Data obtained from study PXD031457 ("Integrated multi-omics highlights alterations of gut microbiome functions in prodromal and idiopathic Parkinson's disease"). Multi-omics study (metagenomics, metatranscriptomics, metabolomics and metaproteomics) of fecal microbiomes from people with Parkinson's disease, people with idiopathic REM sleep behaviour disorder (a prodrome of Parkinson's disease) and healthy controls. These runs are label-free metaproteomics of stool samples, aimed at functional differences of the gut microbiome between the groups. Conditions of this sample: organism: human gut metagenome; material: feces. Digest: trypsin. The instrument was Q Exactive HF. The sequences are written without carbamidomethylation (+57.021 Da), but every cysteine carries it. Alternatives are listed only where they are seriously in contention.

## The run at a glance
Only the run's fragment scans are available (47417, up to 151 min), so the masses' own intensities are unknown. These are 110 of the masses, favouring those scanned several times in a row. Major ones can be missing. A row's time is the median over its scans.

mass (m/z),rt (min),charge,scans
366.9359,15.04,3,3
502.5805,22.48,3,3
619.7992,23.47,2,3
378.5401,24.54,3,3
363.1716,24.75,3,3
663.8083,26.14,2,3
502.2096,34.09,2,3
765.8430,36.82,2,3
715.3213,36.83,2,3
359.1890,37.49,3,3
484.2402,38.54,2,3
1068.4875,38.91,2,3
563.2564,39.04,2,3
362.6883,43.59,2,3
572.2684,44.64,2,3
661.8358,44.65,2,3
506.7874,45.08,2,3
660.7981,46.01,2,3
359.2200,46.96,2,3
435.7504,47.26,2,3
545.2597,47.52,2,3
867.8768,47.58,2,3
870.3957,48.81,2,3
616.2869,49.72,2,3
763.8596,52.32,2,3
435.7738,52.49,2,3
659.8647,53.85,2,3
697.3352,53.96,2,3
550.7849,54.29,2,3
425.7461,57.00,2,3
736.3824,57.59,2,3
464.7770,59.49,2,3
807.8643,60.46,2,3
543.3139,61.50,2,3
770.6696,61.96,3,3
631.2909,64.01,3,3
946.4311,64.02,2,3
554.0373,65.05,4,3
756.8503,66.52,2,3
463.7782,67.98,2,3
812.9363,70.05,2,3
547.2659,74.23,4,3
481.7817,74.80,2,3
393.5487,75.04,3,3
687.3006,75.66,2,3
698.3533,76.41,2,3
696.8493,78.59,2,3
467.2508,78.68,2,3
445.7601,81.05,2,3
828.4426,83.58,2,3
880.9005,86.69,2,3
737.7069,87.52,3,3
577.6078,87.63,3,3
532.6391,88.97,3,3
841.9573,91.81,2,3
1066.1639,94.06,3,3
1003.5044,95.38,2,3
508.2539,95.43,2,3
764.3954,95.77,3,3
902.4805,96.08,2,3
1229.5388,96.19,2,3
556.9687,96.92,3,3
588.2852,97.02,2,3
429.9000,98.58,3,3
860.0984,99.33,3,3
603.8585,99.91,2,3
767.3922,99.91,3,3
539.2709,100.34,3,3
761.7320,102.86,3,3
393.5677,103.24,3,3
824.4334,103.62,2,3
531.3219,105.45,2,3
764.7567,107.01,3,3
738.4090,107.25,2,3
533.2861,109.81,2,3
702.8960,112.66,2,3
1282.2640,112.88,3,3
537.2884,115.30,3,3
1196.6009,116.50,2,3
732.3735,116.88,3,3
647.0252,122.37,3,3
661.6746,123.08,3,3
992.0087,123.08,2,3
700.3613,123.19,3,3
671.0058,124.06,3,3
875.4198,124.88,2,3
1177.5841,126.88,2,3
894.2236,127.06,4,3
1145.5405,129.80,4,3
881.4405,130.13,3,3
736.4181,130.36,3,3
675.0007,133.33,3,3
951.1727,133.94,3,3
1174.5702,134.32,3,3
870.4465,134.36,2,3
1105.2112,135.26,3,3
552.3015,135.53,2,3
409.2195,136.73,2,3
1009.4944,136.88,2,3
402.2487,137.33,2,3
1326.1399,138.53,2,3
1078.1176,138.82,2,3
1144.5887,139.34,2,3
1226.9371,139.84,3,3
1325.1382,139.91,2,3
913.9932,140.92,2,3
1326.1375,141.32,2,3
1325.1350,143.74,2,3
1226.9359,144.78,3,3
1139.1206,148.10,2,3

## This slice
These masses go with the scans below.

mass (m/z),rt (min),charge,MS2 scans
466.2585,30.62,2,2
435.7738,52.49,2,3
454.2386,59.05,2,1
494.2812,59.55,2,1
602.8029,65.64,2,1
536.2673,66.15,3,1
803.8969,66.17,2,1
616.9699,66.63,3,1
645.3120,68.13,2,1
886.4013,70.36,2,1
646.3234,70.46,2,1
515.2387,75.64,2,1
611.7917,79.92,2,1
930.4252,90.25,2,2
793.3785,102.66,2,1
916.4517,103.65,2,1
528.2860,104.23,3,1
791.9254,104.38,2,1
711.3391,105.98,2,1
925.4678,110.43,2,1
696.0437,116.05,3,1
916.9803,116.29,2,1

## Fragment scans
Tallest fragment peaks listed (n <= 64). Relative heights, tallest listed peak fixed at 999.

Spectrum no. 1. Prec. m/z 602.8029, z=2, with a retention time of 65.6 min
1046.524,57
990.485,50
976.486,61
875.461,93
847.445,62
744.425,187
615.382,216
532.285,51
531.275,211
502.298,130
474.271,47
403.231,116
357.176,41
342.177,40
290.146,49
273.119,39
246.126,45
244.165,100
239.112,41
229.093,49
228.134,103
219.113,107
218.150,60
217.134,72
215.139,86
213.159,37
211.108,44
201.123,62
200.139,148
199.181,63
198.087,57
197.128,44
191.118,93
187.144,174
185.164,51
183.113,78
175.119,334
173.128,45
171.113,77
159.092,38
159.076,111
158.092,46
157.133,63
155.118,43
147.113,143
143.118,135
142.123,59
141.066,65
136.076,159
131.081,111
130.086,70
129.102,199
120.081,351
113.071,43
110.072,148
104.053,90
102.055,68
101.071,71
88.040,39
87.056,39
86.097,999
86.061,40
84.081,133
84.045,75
Putative peptide: GTGNMELVLDR
Conf.: 99%
Could also be: n/a
Marked peaks: 84.05 [E-H2O immonium], 86.10 [L/I immonium], 87.06 [N immonium], 88.04 [D immonium], 102.06 [E immonium], 104.05 [M immonium], 131.08 [a2], 141.07 [b2-H2O], 158.09 [y1-NH3], 159.08 [b2], 175.12 [y1], 198.09 [b3-H2O], 273.12 [y2-NH3], 290.15 [y2], 403.23 [y3], 502.30 [y4], 615.38 [y5], 744.43 [y6], 875.46 [y7], 1046.52 [y9]

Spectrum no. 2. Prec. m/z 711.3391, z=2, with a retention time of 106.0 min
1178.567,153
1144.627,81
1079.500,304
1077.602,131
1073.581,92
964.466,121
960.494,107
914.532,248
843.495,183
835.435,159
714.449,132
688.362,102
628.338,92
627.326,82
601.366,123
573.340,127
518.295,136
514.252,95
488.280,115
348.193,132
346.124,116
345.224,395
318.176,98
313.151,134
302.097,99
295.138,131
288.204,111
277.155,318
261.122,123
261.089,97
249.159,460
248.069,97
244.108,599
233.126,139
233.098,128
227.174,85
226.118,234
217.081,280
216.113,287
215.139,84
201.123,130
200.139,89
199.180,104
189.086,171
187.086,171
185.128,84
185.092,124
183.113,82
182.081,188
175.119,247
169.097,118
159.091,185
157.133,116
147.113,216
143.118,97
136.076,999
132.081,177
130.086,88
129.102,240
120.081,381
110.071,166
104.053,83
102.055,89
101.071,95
Putative peptide: GWVDEFDIDGLR
Conf.: 99%
Could also be: n/a
Marked peaks: 102.06 [E immonium], 120.08 [F immonium], 159.09 [W immonium], 175.12 [y1], 216.11 [a2], 244.11 [b2], 288.20 [y2], 345.22 [y3], 573.34 [y5], 688.36 [y6], 835.44 [y7], 964.47 [y8], 1079.50 [y9], 1178.57 [y10]

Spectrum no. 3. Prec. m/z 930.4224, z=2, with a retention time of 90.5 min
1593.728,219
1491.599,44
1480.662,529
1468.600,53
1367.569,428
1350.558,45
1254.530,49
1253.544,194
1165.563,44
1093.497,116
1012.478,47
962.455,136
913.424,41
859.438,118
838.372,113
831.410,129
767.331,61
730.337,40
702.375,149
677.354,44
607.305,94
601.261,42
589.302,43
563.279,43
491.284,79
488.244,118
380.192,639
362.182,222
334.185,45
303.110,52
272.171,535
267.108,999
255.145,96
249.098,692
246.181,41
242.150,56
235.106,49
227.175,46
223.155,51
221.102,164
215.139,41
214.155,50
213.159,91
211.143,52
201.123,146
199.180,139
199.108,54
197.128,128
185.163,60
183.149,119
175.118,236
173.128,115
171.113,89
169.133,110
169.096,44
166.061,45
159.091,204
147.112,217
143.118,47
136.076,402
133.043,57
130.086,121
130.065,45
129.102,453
Putative peptide: EHILNCMMETISEPR
Conf.: 99%
Could also be: n/a
Marked peaks: 133.04 [C(cam) immonium], 173.13 [internal IS-CO], 175.12 [y1], 197.13 [internal TI-H2O], 199.18 [internal IL-CO], 201.12 [internal IS], 215.14 [internal TI], 227.18 [internal IL], 249.10 [b2-H2O], 255.15 [y2-NH3], 267.11 [b2], 272.17 [y2], 362.18 [b3-H2O], 380.19 [b3], 488.24 [y4], 589.30 [b5-H2O], 702.38 [y6], 831.41 [y7], 962.46 [y8], 1093.50 [y9], 1253.54 [y10], 1350.56 [y11-NH3], 1367.57 [y11], 1480.66 [y12], 1593.73 [y13]

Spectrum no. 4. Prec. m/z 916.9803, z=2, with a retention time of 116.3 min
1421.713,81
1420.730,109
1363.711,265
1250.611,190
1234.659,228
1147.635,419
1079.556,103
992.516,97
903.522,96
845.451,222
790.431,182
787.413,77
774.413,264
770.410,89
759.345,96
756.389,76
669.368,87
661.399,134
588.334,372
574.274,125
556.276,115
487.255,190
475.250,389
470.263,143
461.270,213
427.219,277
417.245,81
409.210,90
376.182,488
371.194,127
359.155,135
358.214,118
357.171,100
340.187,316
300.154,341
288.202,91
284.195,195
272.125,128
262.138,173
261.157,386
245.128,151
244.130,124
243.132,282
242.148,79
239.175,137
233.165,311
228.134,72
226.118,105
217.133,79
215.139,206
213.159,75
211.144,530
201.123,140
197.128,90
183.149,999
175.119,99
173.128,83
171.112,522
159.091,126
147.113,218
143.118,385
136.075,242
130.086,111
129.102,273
Putative peptide: AVIEGLGNSFAWLVNDK
Conf.: 99%
Could also be: n/a
Marked peaks: 129.10 [y1-H2O], 130.09 [y1-NH3], 143.12 [a2], 147.11 [y1], 159.09 [W immonium], 171.11 [b2], 228.13 [internal GLG], 244.13 [y2-H2O], 262.14 [y2], 284.20 [b3], 300.15 [internal IEG], 359.16 [y3-NH3], 376.18 [y3], 470.26 [b5], 475.25 [y4], 588.33 [y5], 774.41 [y6], 845.45 [y7], 992.52 [y8], 1079.56 [y9], 1250.61 [y11], 1363.71 [y12], 1420.73 [y13]

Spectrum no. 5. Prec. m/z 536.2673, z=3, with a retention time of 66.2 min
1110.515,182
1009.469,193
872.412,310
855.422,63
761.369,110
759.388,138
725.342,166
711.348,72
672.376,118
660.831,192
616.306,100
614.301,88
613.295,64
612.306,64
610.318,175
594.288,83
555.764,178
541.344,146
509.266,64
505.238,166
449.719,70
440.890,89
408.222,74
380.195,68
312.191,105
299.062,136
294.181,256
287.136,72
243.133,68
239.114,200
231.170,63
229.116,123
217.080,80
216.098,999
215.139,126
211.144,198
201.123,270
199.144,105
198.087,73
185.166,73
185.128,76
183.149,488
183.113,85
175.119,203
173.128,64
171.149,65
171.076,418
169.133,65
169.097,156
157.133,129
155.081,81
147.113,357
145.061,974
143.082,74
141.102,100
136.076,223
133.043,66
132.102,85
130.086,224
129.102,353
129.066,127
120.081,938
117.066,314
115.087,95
Putative peptide: SGAAPITHFDTTNFK
Conf.: 99%
Could also be: n/a
Marked peaks: 115.09 [internal AA-CO], 117.07 [a2], 120.08 [F immonium], 129.07 [internal GA], 129.10 [y1-H2O], 130.09 [y1-NH3], 141.10 [internal AP-CO], 143.08 [internal AA], 145.06 [b2], 147.11 [y1], 169.10 [internal AP], 183.15 [internal PI-CO], 198.09 [b3-H2O], 211.14 [internal PI], 215.14 [internal IT], 216.10 [b3], 217.08 [internal DT], 239.11 [internal TH], 287.14 [b4], 294.18 [y2], 312.19 [internal PIT], 408.22 [y3], 505.24 [y8++], 509.27 [y4], 555.76 [y9++], 610.32 [y5], 612.31 [y10++], 660.83 [y11++], 711.35 [internal PITHFD], 725.34 [y6], 872.41 [y7], 1009.47 [y8], 1110.52 [y9]

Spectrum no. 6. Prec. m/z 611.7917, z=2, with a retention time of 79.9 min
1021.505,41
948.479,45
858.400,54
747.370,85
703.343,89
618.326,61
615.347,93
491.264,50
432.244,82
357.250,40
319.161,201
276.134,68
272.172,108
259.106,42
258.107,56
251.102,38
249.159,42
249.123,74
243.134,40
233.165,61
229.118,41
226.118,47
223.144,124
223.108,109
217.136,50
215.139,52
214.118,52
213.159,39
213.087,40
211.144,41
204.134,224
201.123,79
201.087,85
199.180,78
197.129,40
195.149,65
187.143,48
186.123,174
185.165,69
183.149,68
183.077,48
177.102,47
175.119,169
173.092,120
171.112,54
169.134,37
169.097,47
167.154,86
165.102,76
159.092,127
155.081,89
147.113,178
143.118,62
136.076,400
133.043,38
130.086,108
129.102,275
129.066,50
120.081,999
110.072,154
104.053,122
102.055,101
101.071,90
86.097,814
Putative peptide: EAFQEWIDGK
Conf.: 99%
Could also be: n/a
Marked peaks: 86.10 [L/I immonium], 101.07 [Q immonium], 102.06 [a1], 120.08 [F immonium], 129.10 [y1-H2O], 130.09 [y1-NH3], 147.11 [y1], 159.09 [W immonium], 173.09 [a2], 183.08 [b2-H2O], 186.12 [y2-H2O], 201.09 [b2], 201.12 [internal ID-CO], 204.13 [y2], 229.12 [internal ID], 258.11 [internal QE], 276.13 [internal FQ], 319.16 [y3], 432.24 [y4], 618.33 [y5], 747.37 [y6], 858.40 [y7-NH3]

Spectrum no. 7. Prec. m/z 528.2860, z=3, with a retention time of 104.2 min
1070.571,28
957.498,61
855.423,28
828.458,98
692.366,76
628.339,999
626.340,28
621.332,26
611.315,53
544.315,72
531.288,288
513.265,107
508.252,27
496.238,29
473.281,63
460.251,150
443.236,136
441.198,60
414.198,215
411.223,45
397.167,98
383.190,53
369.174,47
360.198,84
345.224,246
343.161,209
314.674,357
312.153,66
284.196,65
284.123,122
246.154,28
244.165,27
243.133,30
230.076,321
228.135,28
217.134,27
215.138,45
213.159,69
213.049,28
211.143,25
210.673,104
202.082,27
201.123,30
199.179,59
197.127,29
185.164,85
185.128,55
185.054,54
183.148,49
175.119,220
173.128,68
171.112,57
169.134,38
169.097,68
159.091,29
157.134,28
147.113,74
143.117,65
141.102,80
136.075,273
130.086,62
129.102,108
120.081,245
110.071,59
Putative peptide: DNLAVLESLPADVAR
Conf.: 99%
Could also be: n/a
Marked peaks: 141.10 [internal PA-CO], 143.12 [internal AV-CO], 157.13 [internal LA-CO], 169.10 [internal PA], 171.11 [internal AV], 173.13 [internal SL-CO], 175.12 [y1], 183.15 [internal LP-CO], 185.13 [internal LA], 185.16 [internal VL-CO], 201.12 [internal SL], 202.08 [a2], 211.14 [internal LP], 213.05 [b2-NH3], 213.16 [internal VL], 215.14 [internal LE-CO], 228.14 [internal NL], 230.08 [b2], 243.13 [internal LE], 246.15 [y2], 284.12 [internal PAD], 284.20 [internal LAV], 314.67 [y6++], 343.16 [b3], 345.22 [y3], 383.19 [internal PADV], 397.17 [b4-NH3], 414.20 [b4], 460.25 [y4], 496.24 [b5-NH3], 513.27 [b5], 531.29 [y5], 611.32 [y6-NH3], 628.34 [y6], 828.46 [y8], 957.50 [y9]

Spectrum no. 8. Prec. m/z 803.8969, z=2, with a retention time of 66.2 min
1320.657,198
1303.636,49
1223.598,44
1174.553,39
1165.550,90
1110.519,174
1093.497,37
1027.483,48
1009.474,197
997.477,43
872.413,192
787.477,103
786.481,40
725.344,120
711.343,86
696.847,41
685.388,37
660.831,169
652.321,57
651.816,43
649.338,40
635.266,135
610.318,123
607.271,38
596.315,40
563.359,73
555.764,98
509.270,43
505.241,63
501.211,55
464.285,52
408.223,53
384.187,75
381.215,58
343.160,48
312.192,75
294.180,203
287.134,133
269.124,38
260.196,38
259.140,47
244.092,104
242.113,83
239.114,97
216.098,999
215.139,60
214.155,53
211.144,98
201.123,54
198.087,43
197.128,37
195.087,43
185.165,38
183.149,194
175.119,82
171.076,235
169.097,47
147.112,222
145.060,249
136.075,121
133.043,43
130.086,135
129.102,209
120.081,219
Same neutral mass as scan 5, in a different charge state and at about the same time. The peaks in common include that scan's y5, y6, y7, y8, y8++, y9, y9++ and y11++.
Putative peptide: SGAAPITHFDTTNFK
Conf.: 99%
Could also be: n/a
Marked peaks: 120.08 [F immonium], 129.10 [y1-H2O], 130.09 [y1-NH3], 145.06 [b2], 147.11 [y1], 169.10 [internal AP], 183.15 [internal PI-CO], 197.13 [internal IT-H2O], 198.09 [b3-H2O], 211.14 [internal PI], 215.14 [internal IT], 216.10 [b3], 239.11 [internal TH], 259.14 [a4], 269.12 [b4-H2O], 287.13 [b4], 294.18 [y2], 312.19 [internal PIT], 384.19 [b5], 408.22 [y3], 501.21 [internal THFD], 505.24 [y8++], 509.27 [y4], 555.76 [y9++], 596.32 [internal PITHF], 610.32 [y5], 652.32 [y11-NH3++], 660.83 [y11++], 711.34 [internal PITHFD], 725.34 [y6], 872.41 [y7], 997.48 [b10], 1009.47 [y8], 1093.50 [y9-NH3], 1110.52 [y9], 1223.60 [y10], 1303.64 [y11-NH3], 1320.66 [y11]

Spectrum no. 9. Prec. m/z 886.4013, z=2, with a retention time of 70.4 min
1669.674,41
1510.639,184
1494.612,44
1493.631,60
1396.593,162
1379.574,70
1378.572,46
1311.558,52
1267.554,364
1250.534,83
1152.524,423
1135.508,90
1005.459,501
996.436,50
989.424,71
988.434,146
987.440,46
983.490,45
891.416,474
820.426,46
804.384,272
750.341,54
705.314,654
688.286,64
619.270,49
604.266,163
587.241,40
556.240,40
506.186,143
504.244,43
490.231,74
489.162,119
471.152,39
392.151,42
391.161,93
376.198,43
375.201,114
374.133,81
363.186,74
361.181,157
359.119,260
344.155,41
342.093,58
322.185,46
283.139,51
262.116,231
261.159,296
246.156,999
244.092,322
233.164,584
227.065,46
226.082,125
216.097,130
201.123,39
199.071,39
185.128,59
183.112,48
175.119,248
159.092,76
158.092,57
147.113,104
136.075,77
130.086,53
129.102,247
Putative peptide: IFNEDFNSVTNEDAR as its M+1 isotope
Conf.: 99%
Could also be: n/a
Marked peaks: 158.09 [y1-NH3], 175.12 [y1], 183.11 [internal VT-H2O], 201.12 [internal VT], 216.10 [internal TN], 226.08 [internal NE-H2O], 233.16 [a2], 244.09 [internal NE], 246.16 [y2], 261.16 [b2], 262.12 [internal FN], 344.16 [y3-NH3], 359.12 [internal NED], 361.18 [y3], 375.20 [b3], 391.16 [internal FNE], 504.24 [b4], 506.19 [internal FNED], 587.24 [y5-NH3], 604.27 [y5], 619.27 [b5], 688.29 [y6-NH3], 705.31 [y6], 804.38 [y7], 891.42 [y8], 987.44 [y9-H2O], 988.43 [y9-NH3], 1005.46 [y9], 1135.51 [y10-NH3], 1152.52 [y10], 1250.53 [y11-NH3], 1267.55 [y11], 1378.57 [y12-H2O], 1379.57 [y12-NH3], 1396.59 [y12], 1510.64 [y13]

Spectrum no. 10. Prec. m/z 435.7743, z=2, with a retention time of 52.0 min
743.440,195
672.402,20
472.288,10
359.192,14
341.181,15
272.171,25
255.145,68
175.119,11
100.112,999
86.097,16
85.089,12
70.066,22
Putative peptide: unidentified

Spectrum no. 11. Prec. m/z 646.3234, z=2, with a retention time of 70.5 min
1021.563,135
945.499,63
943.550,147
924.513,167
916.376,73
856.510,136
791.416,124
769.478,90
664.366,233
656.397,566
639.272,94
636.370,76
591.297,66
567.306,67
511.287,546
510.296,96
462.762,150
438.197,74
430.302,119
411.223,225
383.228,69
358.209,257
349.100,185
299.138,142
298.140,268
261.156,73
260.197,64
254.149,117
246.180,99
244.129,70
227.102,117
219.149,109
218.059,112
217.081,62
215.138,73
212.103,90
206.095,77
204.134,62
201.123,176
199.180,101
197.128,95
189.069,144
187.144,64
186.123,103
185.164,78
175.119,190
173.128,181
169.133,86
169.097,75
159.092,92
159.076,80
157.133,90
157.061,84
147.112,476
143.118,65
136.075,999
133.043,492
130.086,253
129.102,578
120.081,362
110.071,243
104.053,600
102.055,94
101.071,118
Putative peptide: MGCSSLPEALVK
Conf.: 99%
Could also be: n/a
Marked peaks: 102.06 [E immonium], 104.05 [M immonium], 129.10 [y1-H2O], 130.09 [y1-NH3], 133.04 [C(cam) immonium], 147.11 [y1], 189.07 [b2], 246.18 [y2], 298.14 [internal PEA], 349.10 [b3], 411.22 [internal LPEA], 430.30 [y4], 656.40 [y6], 769.48 [y7], 856.51 [y8], 943.55 [y9]

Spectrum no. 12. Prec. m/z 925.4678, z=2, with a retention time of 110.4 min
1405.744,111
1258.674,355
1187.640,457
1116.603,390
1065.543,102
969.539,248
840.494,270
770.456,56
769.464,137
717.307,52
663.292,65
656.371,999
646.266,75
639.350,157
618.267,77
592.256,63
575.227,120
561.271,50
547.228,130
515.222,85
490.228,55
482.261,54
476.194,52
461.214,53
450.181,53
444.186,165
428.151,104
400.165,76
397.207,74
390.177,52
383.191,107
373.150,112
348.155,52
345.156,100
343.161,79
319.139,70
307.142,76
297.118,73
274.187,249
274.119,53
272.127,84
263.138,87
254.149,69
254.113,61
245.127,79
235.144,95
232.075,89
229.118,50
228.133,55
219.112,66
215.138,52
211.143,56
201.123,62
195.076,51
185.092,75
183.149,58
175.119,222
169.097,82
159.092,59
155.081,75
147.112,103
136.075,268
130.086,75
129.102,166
Putative peptide: AAMGNFAAFEAIPGVEVR
Conf.: 99%
Could also be: n/a
Marked peaks: 155.08 [internal PG], 175.12 [y1], 183.15 [internal IP-CO], 201.12 [internal VE-CO], 211.14 [internal IP], 219.11 [internal FA], 229.12 [internal VE], 254.15 [internal PGV], 274.12 [b3], 274.19 [y2], 319.14 [internal GNF], 348.16 [internal AFE], 383.19 [internal PGVE], 390.18 [internal GNFA], 450.18 [internal MGNF], 482.26 [internal PGVEV], 575.23 [b6-NH3], 592.26 [b6], 639.35 [y6-NH3], 646.27 [b7-NH3], 656.37 [y6], 663.29 [b7], 717.31 [b8-NH3], 769.46 [y7], 840.49 [y8], 969.54 [y9], 1116.60 [y10], 1187.64 [y11], 1258.67 [y12], 1405.74 [y13]

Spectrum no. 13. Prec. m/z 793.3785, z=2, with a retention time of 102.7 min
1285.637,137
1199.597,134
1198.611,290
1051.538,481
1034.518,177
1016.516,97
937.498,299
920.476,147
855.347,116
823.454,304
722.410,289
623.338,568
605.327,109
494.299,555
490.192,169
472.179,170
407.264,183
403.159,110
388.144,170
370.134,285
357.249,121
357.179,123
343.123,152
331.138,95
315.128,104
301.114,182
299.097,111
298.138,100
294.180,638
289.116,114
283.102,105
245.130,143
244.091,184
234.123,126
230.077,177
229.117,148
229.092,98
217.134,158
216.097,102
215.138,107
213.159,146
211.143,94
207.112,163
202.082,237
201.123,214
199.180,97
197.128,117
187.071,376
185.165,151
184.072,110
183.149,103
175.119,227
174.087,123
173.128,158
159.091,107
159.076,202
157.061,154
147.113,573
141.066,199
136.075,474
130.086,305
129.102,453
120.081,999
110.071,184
Putative peptide: ADNSFNNTVESLFK
Conf.: 99%
Could also be: n/a
Marked peaks: 120.08 [F immonium], 129.10 [y1-H2O], 130.09 [y1-NH3], 147.11 [y1], 159.08 [a2], 173.13 [internal TV-CO], 174.09 [internal NS-CO], 184.07 [internal NS-H2O], 187.07 [b2], 201.12 [internal TV], 202.08 [internal NS], 216.10 [internal NT], 229.09 [internal NN], 229.12 [internal VE], 230.08 [internal DN], 283.10 [b3-H2O], 294.18 [y2], 301.11 [b3], 370.13 [b4-H2O], 388.14 [b4], 407.26 [y3], 494.30 [y4], 605.33 [y5-H2O], 623.34 [y5], 722.41 [y6], 823.45 [y7], 920.48 [y8-NH3], 937.50 [y8], 1034.52 [y9-NH3], 1051.54 [y9], 1198.61 [y10], 1285.64 [y11]

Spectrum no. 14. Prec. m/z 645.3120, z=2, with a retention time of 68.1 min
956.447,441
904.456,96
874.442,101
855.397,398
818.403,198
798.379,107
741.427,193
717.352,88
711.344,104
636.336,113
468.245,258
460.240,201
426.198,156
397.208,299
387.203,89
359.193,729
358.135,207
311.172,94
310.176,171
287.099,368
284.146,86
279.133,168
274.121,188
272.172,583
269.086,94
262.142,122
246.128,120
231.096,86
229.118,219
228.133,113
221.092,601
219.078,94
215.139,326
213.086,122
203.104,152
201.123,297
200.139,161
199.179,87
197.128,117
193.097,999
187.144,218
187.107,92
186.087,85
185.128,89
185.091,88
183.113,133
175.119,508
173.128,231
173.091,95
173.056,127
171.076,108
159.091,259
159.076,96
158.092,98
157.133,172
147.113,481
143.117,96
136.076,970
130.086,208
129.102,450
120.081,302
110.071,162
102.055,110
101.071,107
Putative peptide: GYITGSGWASYK
Conf.: 99%
Could also be: n/a
Marked peaks: 129.10 [y1-H2O], 130.09 [y1-NH3], 136.08 [Y immonium], 147.11 [y1], 159.09 [W immonium], 193.10 [a2], 221.09 [b2], 310.18 [y2], 359.19 [internal ITGS], 397.21 [y3], 468.25 [y4], 711.34 [y6], 798.38 [y7], 855.40 [y8], 956.45 [y9]

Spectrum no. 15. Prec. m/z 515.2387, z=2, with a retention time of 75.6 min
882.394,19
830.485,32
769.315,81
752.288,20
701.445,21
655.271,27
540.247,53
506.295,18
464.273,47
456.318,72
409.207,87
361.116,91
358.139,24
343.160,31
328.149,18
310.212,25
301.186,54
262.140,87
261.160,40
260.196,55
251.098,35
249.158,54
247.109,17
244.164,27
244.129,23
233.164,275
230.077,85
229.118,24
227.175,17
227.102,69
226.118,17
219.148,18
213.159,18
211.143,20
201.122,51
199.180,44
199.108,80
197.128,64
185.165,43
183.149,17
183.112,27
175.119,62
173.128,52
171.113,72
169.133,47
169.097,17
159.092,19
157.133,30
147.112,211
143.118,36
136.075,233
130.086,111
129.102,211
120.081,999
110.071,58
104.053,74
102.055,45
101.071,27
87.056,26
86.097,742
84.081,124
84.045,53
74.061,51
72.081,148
Putative peptide: FLNDMFDK
Conf.: 99%
Could also be: n/a
Marked peaks: 84.08 [K-NH3 immonium], 86.10 [L/I immonium], 87.06 [N immonium], 104.05 [M immonium], 120.08 [F immonium], 129.10 [y1-H2O], 130.09 [y1-NH3], 147.11 [y1], 230.08 [internal ND], 233.16 [a2], 244.13 [y2-H2O], 261.16 [b2], 262.14 [y2], 343.16 [internal LND], 361.12 [internal NDM], 409.21 [y3], 540.25 [y4], 655.27 [y5], 752.29 [y6-NH3], 769.32 [y6], 882.39 [y7]

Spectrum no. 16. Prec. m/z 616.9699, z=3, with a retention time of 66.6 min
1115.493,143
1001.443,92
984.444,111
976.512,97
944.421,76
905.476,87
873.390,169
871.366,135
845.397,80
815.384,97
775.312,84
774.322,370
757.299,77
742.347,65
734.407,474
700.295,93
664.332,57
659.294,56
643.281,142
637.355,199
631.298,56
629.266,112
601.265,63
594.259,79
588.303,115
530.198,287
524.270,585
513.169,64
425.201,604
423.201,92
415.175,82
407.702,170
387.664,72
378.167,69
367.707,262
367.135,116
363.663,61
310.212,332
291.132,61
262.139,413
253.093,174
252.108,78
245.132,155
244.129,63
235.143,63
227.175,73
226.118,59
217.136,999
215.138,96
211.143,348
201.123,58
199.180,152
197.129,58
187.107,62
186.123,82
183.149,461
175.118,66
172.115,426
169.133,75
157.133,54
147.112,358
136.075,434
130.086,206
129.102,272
Putative peptide: MLYNHDVAGNPIVYDK
Conf.: 99%
Could also be: n/a
Marked peaks: 129.10 [y1-H2O], 130.09 [y1-NH3], 136.08 [Y immonium], 147.11 [y1], 183.15 [internal PI-CO], 211.14 [internal PI], 217.14 [a2], 244.13 [y2-H2O], 245.13 [b2], 252.11 [internal NH], 253.09 [internal HD], 262.14 [y2], 310.21 [internal PIV], 367.14 [internal NHD], 367.71 [y6++], 378.17 [internal VYD], 387.66 [b6++], 423.20 [internal HDVA], 425.20 [y3], 524.27 [y4], 530.20 [internal YNHD], 588.30 [internal PIVYD], 631.30 [a5], 637.36 [y5], 659.29 [b5], 664.33 [y12++], 734.41 [y6], 757.30 [b6-NH3], 774.32 [b6], 845.40 [a7], 873.39 [b7], 905.48 [y8], 944.42 [b8], 976.51 [y9], 1001.44 [b9], 1115.49 [b10]

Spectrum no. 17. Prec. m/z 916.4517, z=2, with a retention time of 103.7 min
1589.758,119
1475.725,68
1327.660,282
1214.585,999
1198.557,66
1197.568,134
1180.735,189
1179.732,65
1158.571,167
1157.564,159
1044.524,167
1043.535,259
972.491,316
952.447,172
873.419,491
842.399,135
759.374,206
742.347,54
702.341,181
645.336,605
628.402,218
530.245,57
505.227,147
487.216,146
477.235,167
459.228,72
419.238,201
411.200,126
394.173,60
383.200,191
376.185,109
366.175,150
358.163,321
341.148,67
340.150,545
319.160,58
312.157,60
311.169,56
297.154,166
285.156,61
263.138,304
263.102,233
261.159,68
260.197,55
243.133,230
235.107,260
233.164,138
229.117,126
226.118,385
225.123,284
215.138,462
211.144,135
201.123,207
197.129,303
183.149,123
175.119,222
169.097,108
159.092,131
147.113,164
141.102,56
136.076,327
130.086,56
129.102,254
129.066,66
Putative peptide: EIDFLGNAVNNPERPF
Conf.: 99%
Could also be: n/a
Marked peaks: 201.12 [internal ID-CO], 215.14 [a2], 225.12 [b2-H2O], 229.12 [internal ID], 233.16 [internal FL-CO], 235.11 [internal DF-CO], 243.13 [b2], 261.16 [internal FL], 263.10 [internal DF], 263.14 [y2], 285.16 [internal LGN], 340.15 [b3-H2O], 358.16 [b3], 376.19 [internal IDF], 383.20 [internal PER], 419.24 [y3], 477.24 [a4], 487.22 [b4-H2O], 505.23 [b4], 645.34 [y5], 742.35 [y6-NH3], 759.37 [y6], 842.40 [b8-H2O], 873.42 [y7], 972.49 [y8], 1043.54 [y9], 1157.56 [y10], 1158.57 [y10 iso1], 1197.57 [y11-NH3], 1214.59 [y11], 1327.66 [y12], 1589.76 [y14]

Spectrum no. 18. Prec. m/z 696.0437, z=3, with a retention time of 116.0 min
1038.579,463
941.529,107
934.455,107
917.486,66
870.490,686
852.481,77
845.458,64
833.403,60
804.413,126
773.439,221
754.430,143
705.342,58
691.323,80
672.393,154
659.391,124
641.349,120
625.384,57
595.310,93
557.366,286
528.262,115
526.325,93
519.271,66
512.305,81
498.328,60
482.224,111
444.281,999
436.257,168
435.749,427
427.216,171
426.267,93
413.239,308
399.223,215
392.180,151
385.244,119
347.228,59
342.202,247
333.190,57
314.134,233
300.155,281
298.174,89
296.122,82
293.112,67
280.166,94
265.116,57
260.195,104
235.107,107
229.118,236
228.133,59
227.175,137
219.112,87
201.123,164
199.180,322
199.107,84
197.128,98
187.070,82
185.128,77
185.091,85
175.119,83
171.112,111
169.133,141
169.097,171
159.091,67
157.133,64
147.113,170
Putative peptide: LLDAIVEYMPAPTDIPSIK
Conf.: 99%
Could also be: n/a
Marked peaks: 147.11 [y1], 157.13 [internal AI-CO], 169.10 [internal PA], 171.11 [internal PT-CO], 185.09 [internal PS], 185.13 [internal AI], 187.07 [internal DA], 199.11 [internal PT], 199.18 [a2], 201.12 [internal SI], 227.18 [b2], 229.12 [internal LD], 260.20 [y2], 265.12 [internal EY-CO], 280.17 [internal IPS-H2O], 293.11 [internal EY], 296.12 [internal PTD-H2O], 298.17 [internal IPS], 300.16 [internal LDA], 314.13 [internal PTD], 342.20 [b3], 347.23 [y3], 385.24 [a4], 392.18 [internal VEY], 399.22 [internal DAIV], 413.24 [b4], 426.27 [y4-H2O], 427.22 [internal PTDI], 435.75 [y8++], 444.28 [y4], 482.22 [internal PAPTD], 498.33 [a5], 526.33 [b5], 557.37 [y5], 595.31 [internal PAPTDI], 625.38 [b6], 672.39 [y6], 754.43 [b7], 773.44 [y7], 852.48 [y8-H2O], 870.49 [y8], 917.49 [b8], 941.53 [y9], 1038.58 [y10]

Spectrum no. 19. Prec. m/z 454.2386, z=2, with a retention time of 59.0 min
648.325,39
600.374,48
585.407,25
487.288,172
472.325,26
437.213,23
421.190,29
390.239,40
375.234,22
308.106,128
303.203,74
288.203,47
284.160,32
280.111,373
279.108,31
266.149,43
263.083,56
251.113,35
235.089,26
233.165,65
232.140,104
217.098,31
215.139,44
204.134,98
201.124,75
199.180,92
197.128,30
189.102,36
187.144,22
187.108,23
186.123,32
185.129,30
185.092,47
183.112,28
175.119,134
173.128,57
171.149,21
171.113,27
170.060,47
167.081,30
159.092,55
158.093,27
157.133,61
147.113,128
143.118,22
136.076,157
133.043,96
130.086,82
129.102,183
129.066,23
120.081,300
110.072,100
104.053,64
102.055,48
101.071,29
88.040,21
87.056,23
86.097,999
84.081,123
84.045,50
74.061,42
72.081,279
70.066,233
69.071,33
Putative peptide: CFIPSVGK
Conf.: 95%
Could also be: n/a
Marked peaks: 70.07 [P immonium], 72.08 [V immonium], 84.08 [K-NH3 immonium], 86.10 [L/I immonium], 120.08 [F immonium], 129.10 [y1-H2O], 130.09 [y1-NH3], 133.04 [a1], 147.11 [y1], 167.08 [internal PS-H2O], 185.09 [internal PS], 186.12 [y2-H2O], 187.11 [y2-NH3], 204.13 [y2], 266.15 [internal PSV-H2O], 280.11 [a2], 284.16 [internal PSV], 303.20 [y3], 308.11 [b2], 390.24 [y4], 421.19 [b3], 487.29 [y5], 600.37 [y6]

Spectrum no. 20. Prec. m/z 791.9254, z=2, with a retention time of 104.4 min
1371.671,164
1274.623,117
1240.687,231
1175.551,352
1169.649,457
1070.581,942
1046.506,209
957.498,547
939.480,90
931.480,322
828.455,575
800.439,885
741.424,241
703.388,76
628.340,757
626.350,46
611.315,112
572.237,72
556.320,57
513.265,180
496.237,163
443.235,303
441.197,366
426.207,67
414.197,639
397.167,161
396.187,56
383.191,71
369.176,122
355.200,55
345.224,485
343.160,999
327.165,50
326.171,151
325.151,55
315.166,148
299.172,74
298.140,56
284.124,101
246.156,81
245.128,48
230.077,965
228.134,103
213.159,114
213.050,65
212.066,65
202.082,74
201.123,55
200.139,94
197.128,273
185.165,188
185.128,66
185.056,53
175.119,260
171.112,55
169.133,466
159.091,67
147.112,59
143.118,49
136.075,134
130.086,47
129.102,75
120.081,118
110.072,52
The same neutral mass as scan 7, at another charge and at about the same time. The peaks in common include scan 7's b4, b5, y1, y2, y3, y6, y8 and y9.
Putative peptide: DNLAVLESLPADVAR
Conf.: 99%
Could also be: n/a
Marked peaks: 143.12 [internal AV-CO], 171.11 [internal AV], 175.12 [y1], 185.13 [internal LA], 185.17 [internal VL-CO], 200.14 [internal NL-CO], 201.12 [internal SL], 202.08 [a2], 212.07 [b2-H2O], 213.05 [b2-NH3], 213.16 [internal VL], 228.13 [internal NL], 230.08 [b2], 246.16 [y2], 284.12 [internal PAD], 299.17 [internal NLA], 315.17 [a3], 325.15 [b3-H2O], 343.16 [b3], 345.22 [y3], 383.19 [internal PADV], 396.19 [b4-H2O], 397.17 [b4-NH3], 414.20 [b4], 496.24 [b5-NH3], 513.27 [b5], 611.32 [y6-NH3], 626.35 [b6], 628.34 [y6], 741.42 [y7], 828.46 [y8], 939.48 [y9-H2O], 957.50 [y9], 1070.58 [y10], 1169.65 [y11], 1240.69 [y12]

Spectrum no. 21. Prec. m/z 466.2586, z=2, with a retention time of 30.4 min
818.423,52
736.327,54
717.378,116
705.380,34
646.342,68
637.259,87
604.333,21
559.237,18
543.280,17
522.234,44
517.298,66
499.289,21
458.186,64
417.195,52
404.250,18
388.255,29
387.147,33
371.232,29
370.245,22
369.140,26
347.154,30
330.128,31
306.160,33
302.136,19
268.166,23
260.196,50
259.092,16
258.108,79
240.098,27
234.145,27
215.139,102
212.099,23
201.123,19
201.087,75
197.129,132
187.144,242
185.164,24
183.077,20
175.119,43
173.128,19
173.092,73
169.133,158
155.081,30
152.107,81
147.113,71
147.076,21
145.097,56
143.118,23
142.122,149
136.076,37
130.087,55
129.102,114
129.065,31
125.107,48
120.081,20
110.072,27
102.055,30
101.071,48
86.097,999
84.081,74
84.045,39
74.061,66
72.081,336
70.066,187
Putative peptide: LTAEEQIK
Conf.: 99%
Could also be: n/a
Marked peaks: 74.06 [T immonium], 84.05 [E-H2O immonium], 84.08 [K-NH3 immonium], 86.10 [L/I immonium], 101.07 [Q immonium], 102.06 [E immonium], 129.10 [y1-H2O], 130.09 [y1-NH3], 145.10 [internal TA-CO], 147.11 [y1], 155.08 [internal TA-H2O], 173.09 [internal TA], 183.08 [internal AE-H2O], 187.14 [a2], 197.13 [b2-H2O], 201.09 [internal AE], 215.14 [b2], 240.10 [internal EQ-H2O], 258.11 [internal EQ], 259.09 [internal EE], 260.20 [y2], 268.17 [b3-H2O], 302.14 [internal TAE], 330.13 [internal AEE], 370.25 [y3-H2O], 371.23 [y3-NH3], 388.26 [y3], 458.19 [internal AEEQ], 499.29 [y4-H2O], 517.30 [y4], 646.34 [y5], 717.38 [y6], 818.42 [y7]

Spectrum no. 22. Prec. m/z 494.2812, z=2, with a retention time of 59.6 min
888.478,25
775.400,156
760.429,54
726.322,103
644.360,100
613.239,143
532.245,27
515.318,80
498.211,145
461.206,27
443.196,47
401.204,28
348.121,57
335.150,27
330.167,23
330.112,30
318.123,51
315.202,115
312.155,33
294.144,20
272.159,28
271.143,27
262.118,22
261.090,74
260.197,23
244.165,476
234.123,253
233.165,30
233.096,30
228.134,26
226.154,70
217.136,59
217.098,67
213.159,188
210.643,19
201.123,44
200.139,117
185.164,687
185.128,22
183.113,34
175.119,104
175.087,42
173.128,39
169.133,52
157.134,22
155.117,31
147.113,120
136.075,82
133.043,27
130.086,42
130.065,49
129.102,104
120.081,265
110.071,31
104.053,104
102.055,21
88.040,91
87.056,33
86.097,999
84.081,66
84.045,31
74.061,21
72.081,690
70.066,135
Putative peptide: VLMESLAPK
Conf.: 99%
Could also be: n/a
Marked peaks: 70.07 [P immonium], 72.08 [V immonium], 84.05 [E-H2O immonium], 84.08 [K-NH3 immonium], 86.10 [L/I immonium], 102.06 [E immonium], 104.05 [M immonium], 129.10 [y1-H2O], 130.09 [y1-NH3], 147.11 [y1], 157.13 [internal LA-CO], 173.13 [internal SL-CO], 183.11 [internal SL-H2O], 185.13 [internal LA], 185.16 [a2], 201.12 [internal SL], 213.16 [b2], 226.15 [y2-H2O], 233.10 [internal ME-CO], 244.17 [y2], 261.09 [internal ME], 272.16 [internal SLA], 312.16 [internal ESL-H2O], 315.20 [y3], 330.11 [internal MES-H2O], 330.17 [internal ESL], 348.12 [internal MES], 401.20 [internal ESLA], 461.21 [internal LMES], 515.32 [y5], 644.36 [y6], 775.40 [y7], 888.48 [y8]

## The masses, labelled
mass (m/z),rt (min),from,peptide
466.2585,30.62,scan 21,LTAEEQIK
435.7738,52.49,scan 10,unknown
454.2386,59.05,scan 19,CFIPSVGK
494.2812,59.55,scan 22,VLMESLAPK
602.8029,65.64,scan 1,GTGNMELVLDR
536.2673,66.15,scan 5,SGAAPITHFDTTNFK
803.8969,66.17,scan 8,SGAAPITHFDTTNFK
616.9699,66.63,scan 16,MLYNHDVAGNPIVYDK
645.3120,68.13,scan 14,GYITGSGWASYK
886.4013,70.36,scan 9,IFNEDFNSVTNEDAR as its M+1 isotope
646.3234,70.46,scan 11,MGCSSLPEALVK
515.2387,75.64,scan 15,FLNDMFDK
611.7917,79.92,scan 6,EAFQEWIDGK
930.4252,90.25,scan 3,EHILNCMMETISEPR
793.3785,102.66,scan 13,ADNSFNNTVESLFK
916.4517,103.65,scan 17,EIDFLGNAVNNPERPF
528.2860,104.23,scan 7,DNLAVLESLPADVAR
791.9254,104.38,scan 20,DNLAVLESLPADVAR
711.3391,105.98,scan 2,GWVDEFDIDGLR
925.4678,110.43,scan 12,AAMGNFAAFEAIPGVEVR
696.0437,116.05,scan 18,LLDAIVEYMPAPTDIPSIK
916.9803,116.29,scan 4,AVIEGLGNSFAWLVNDK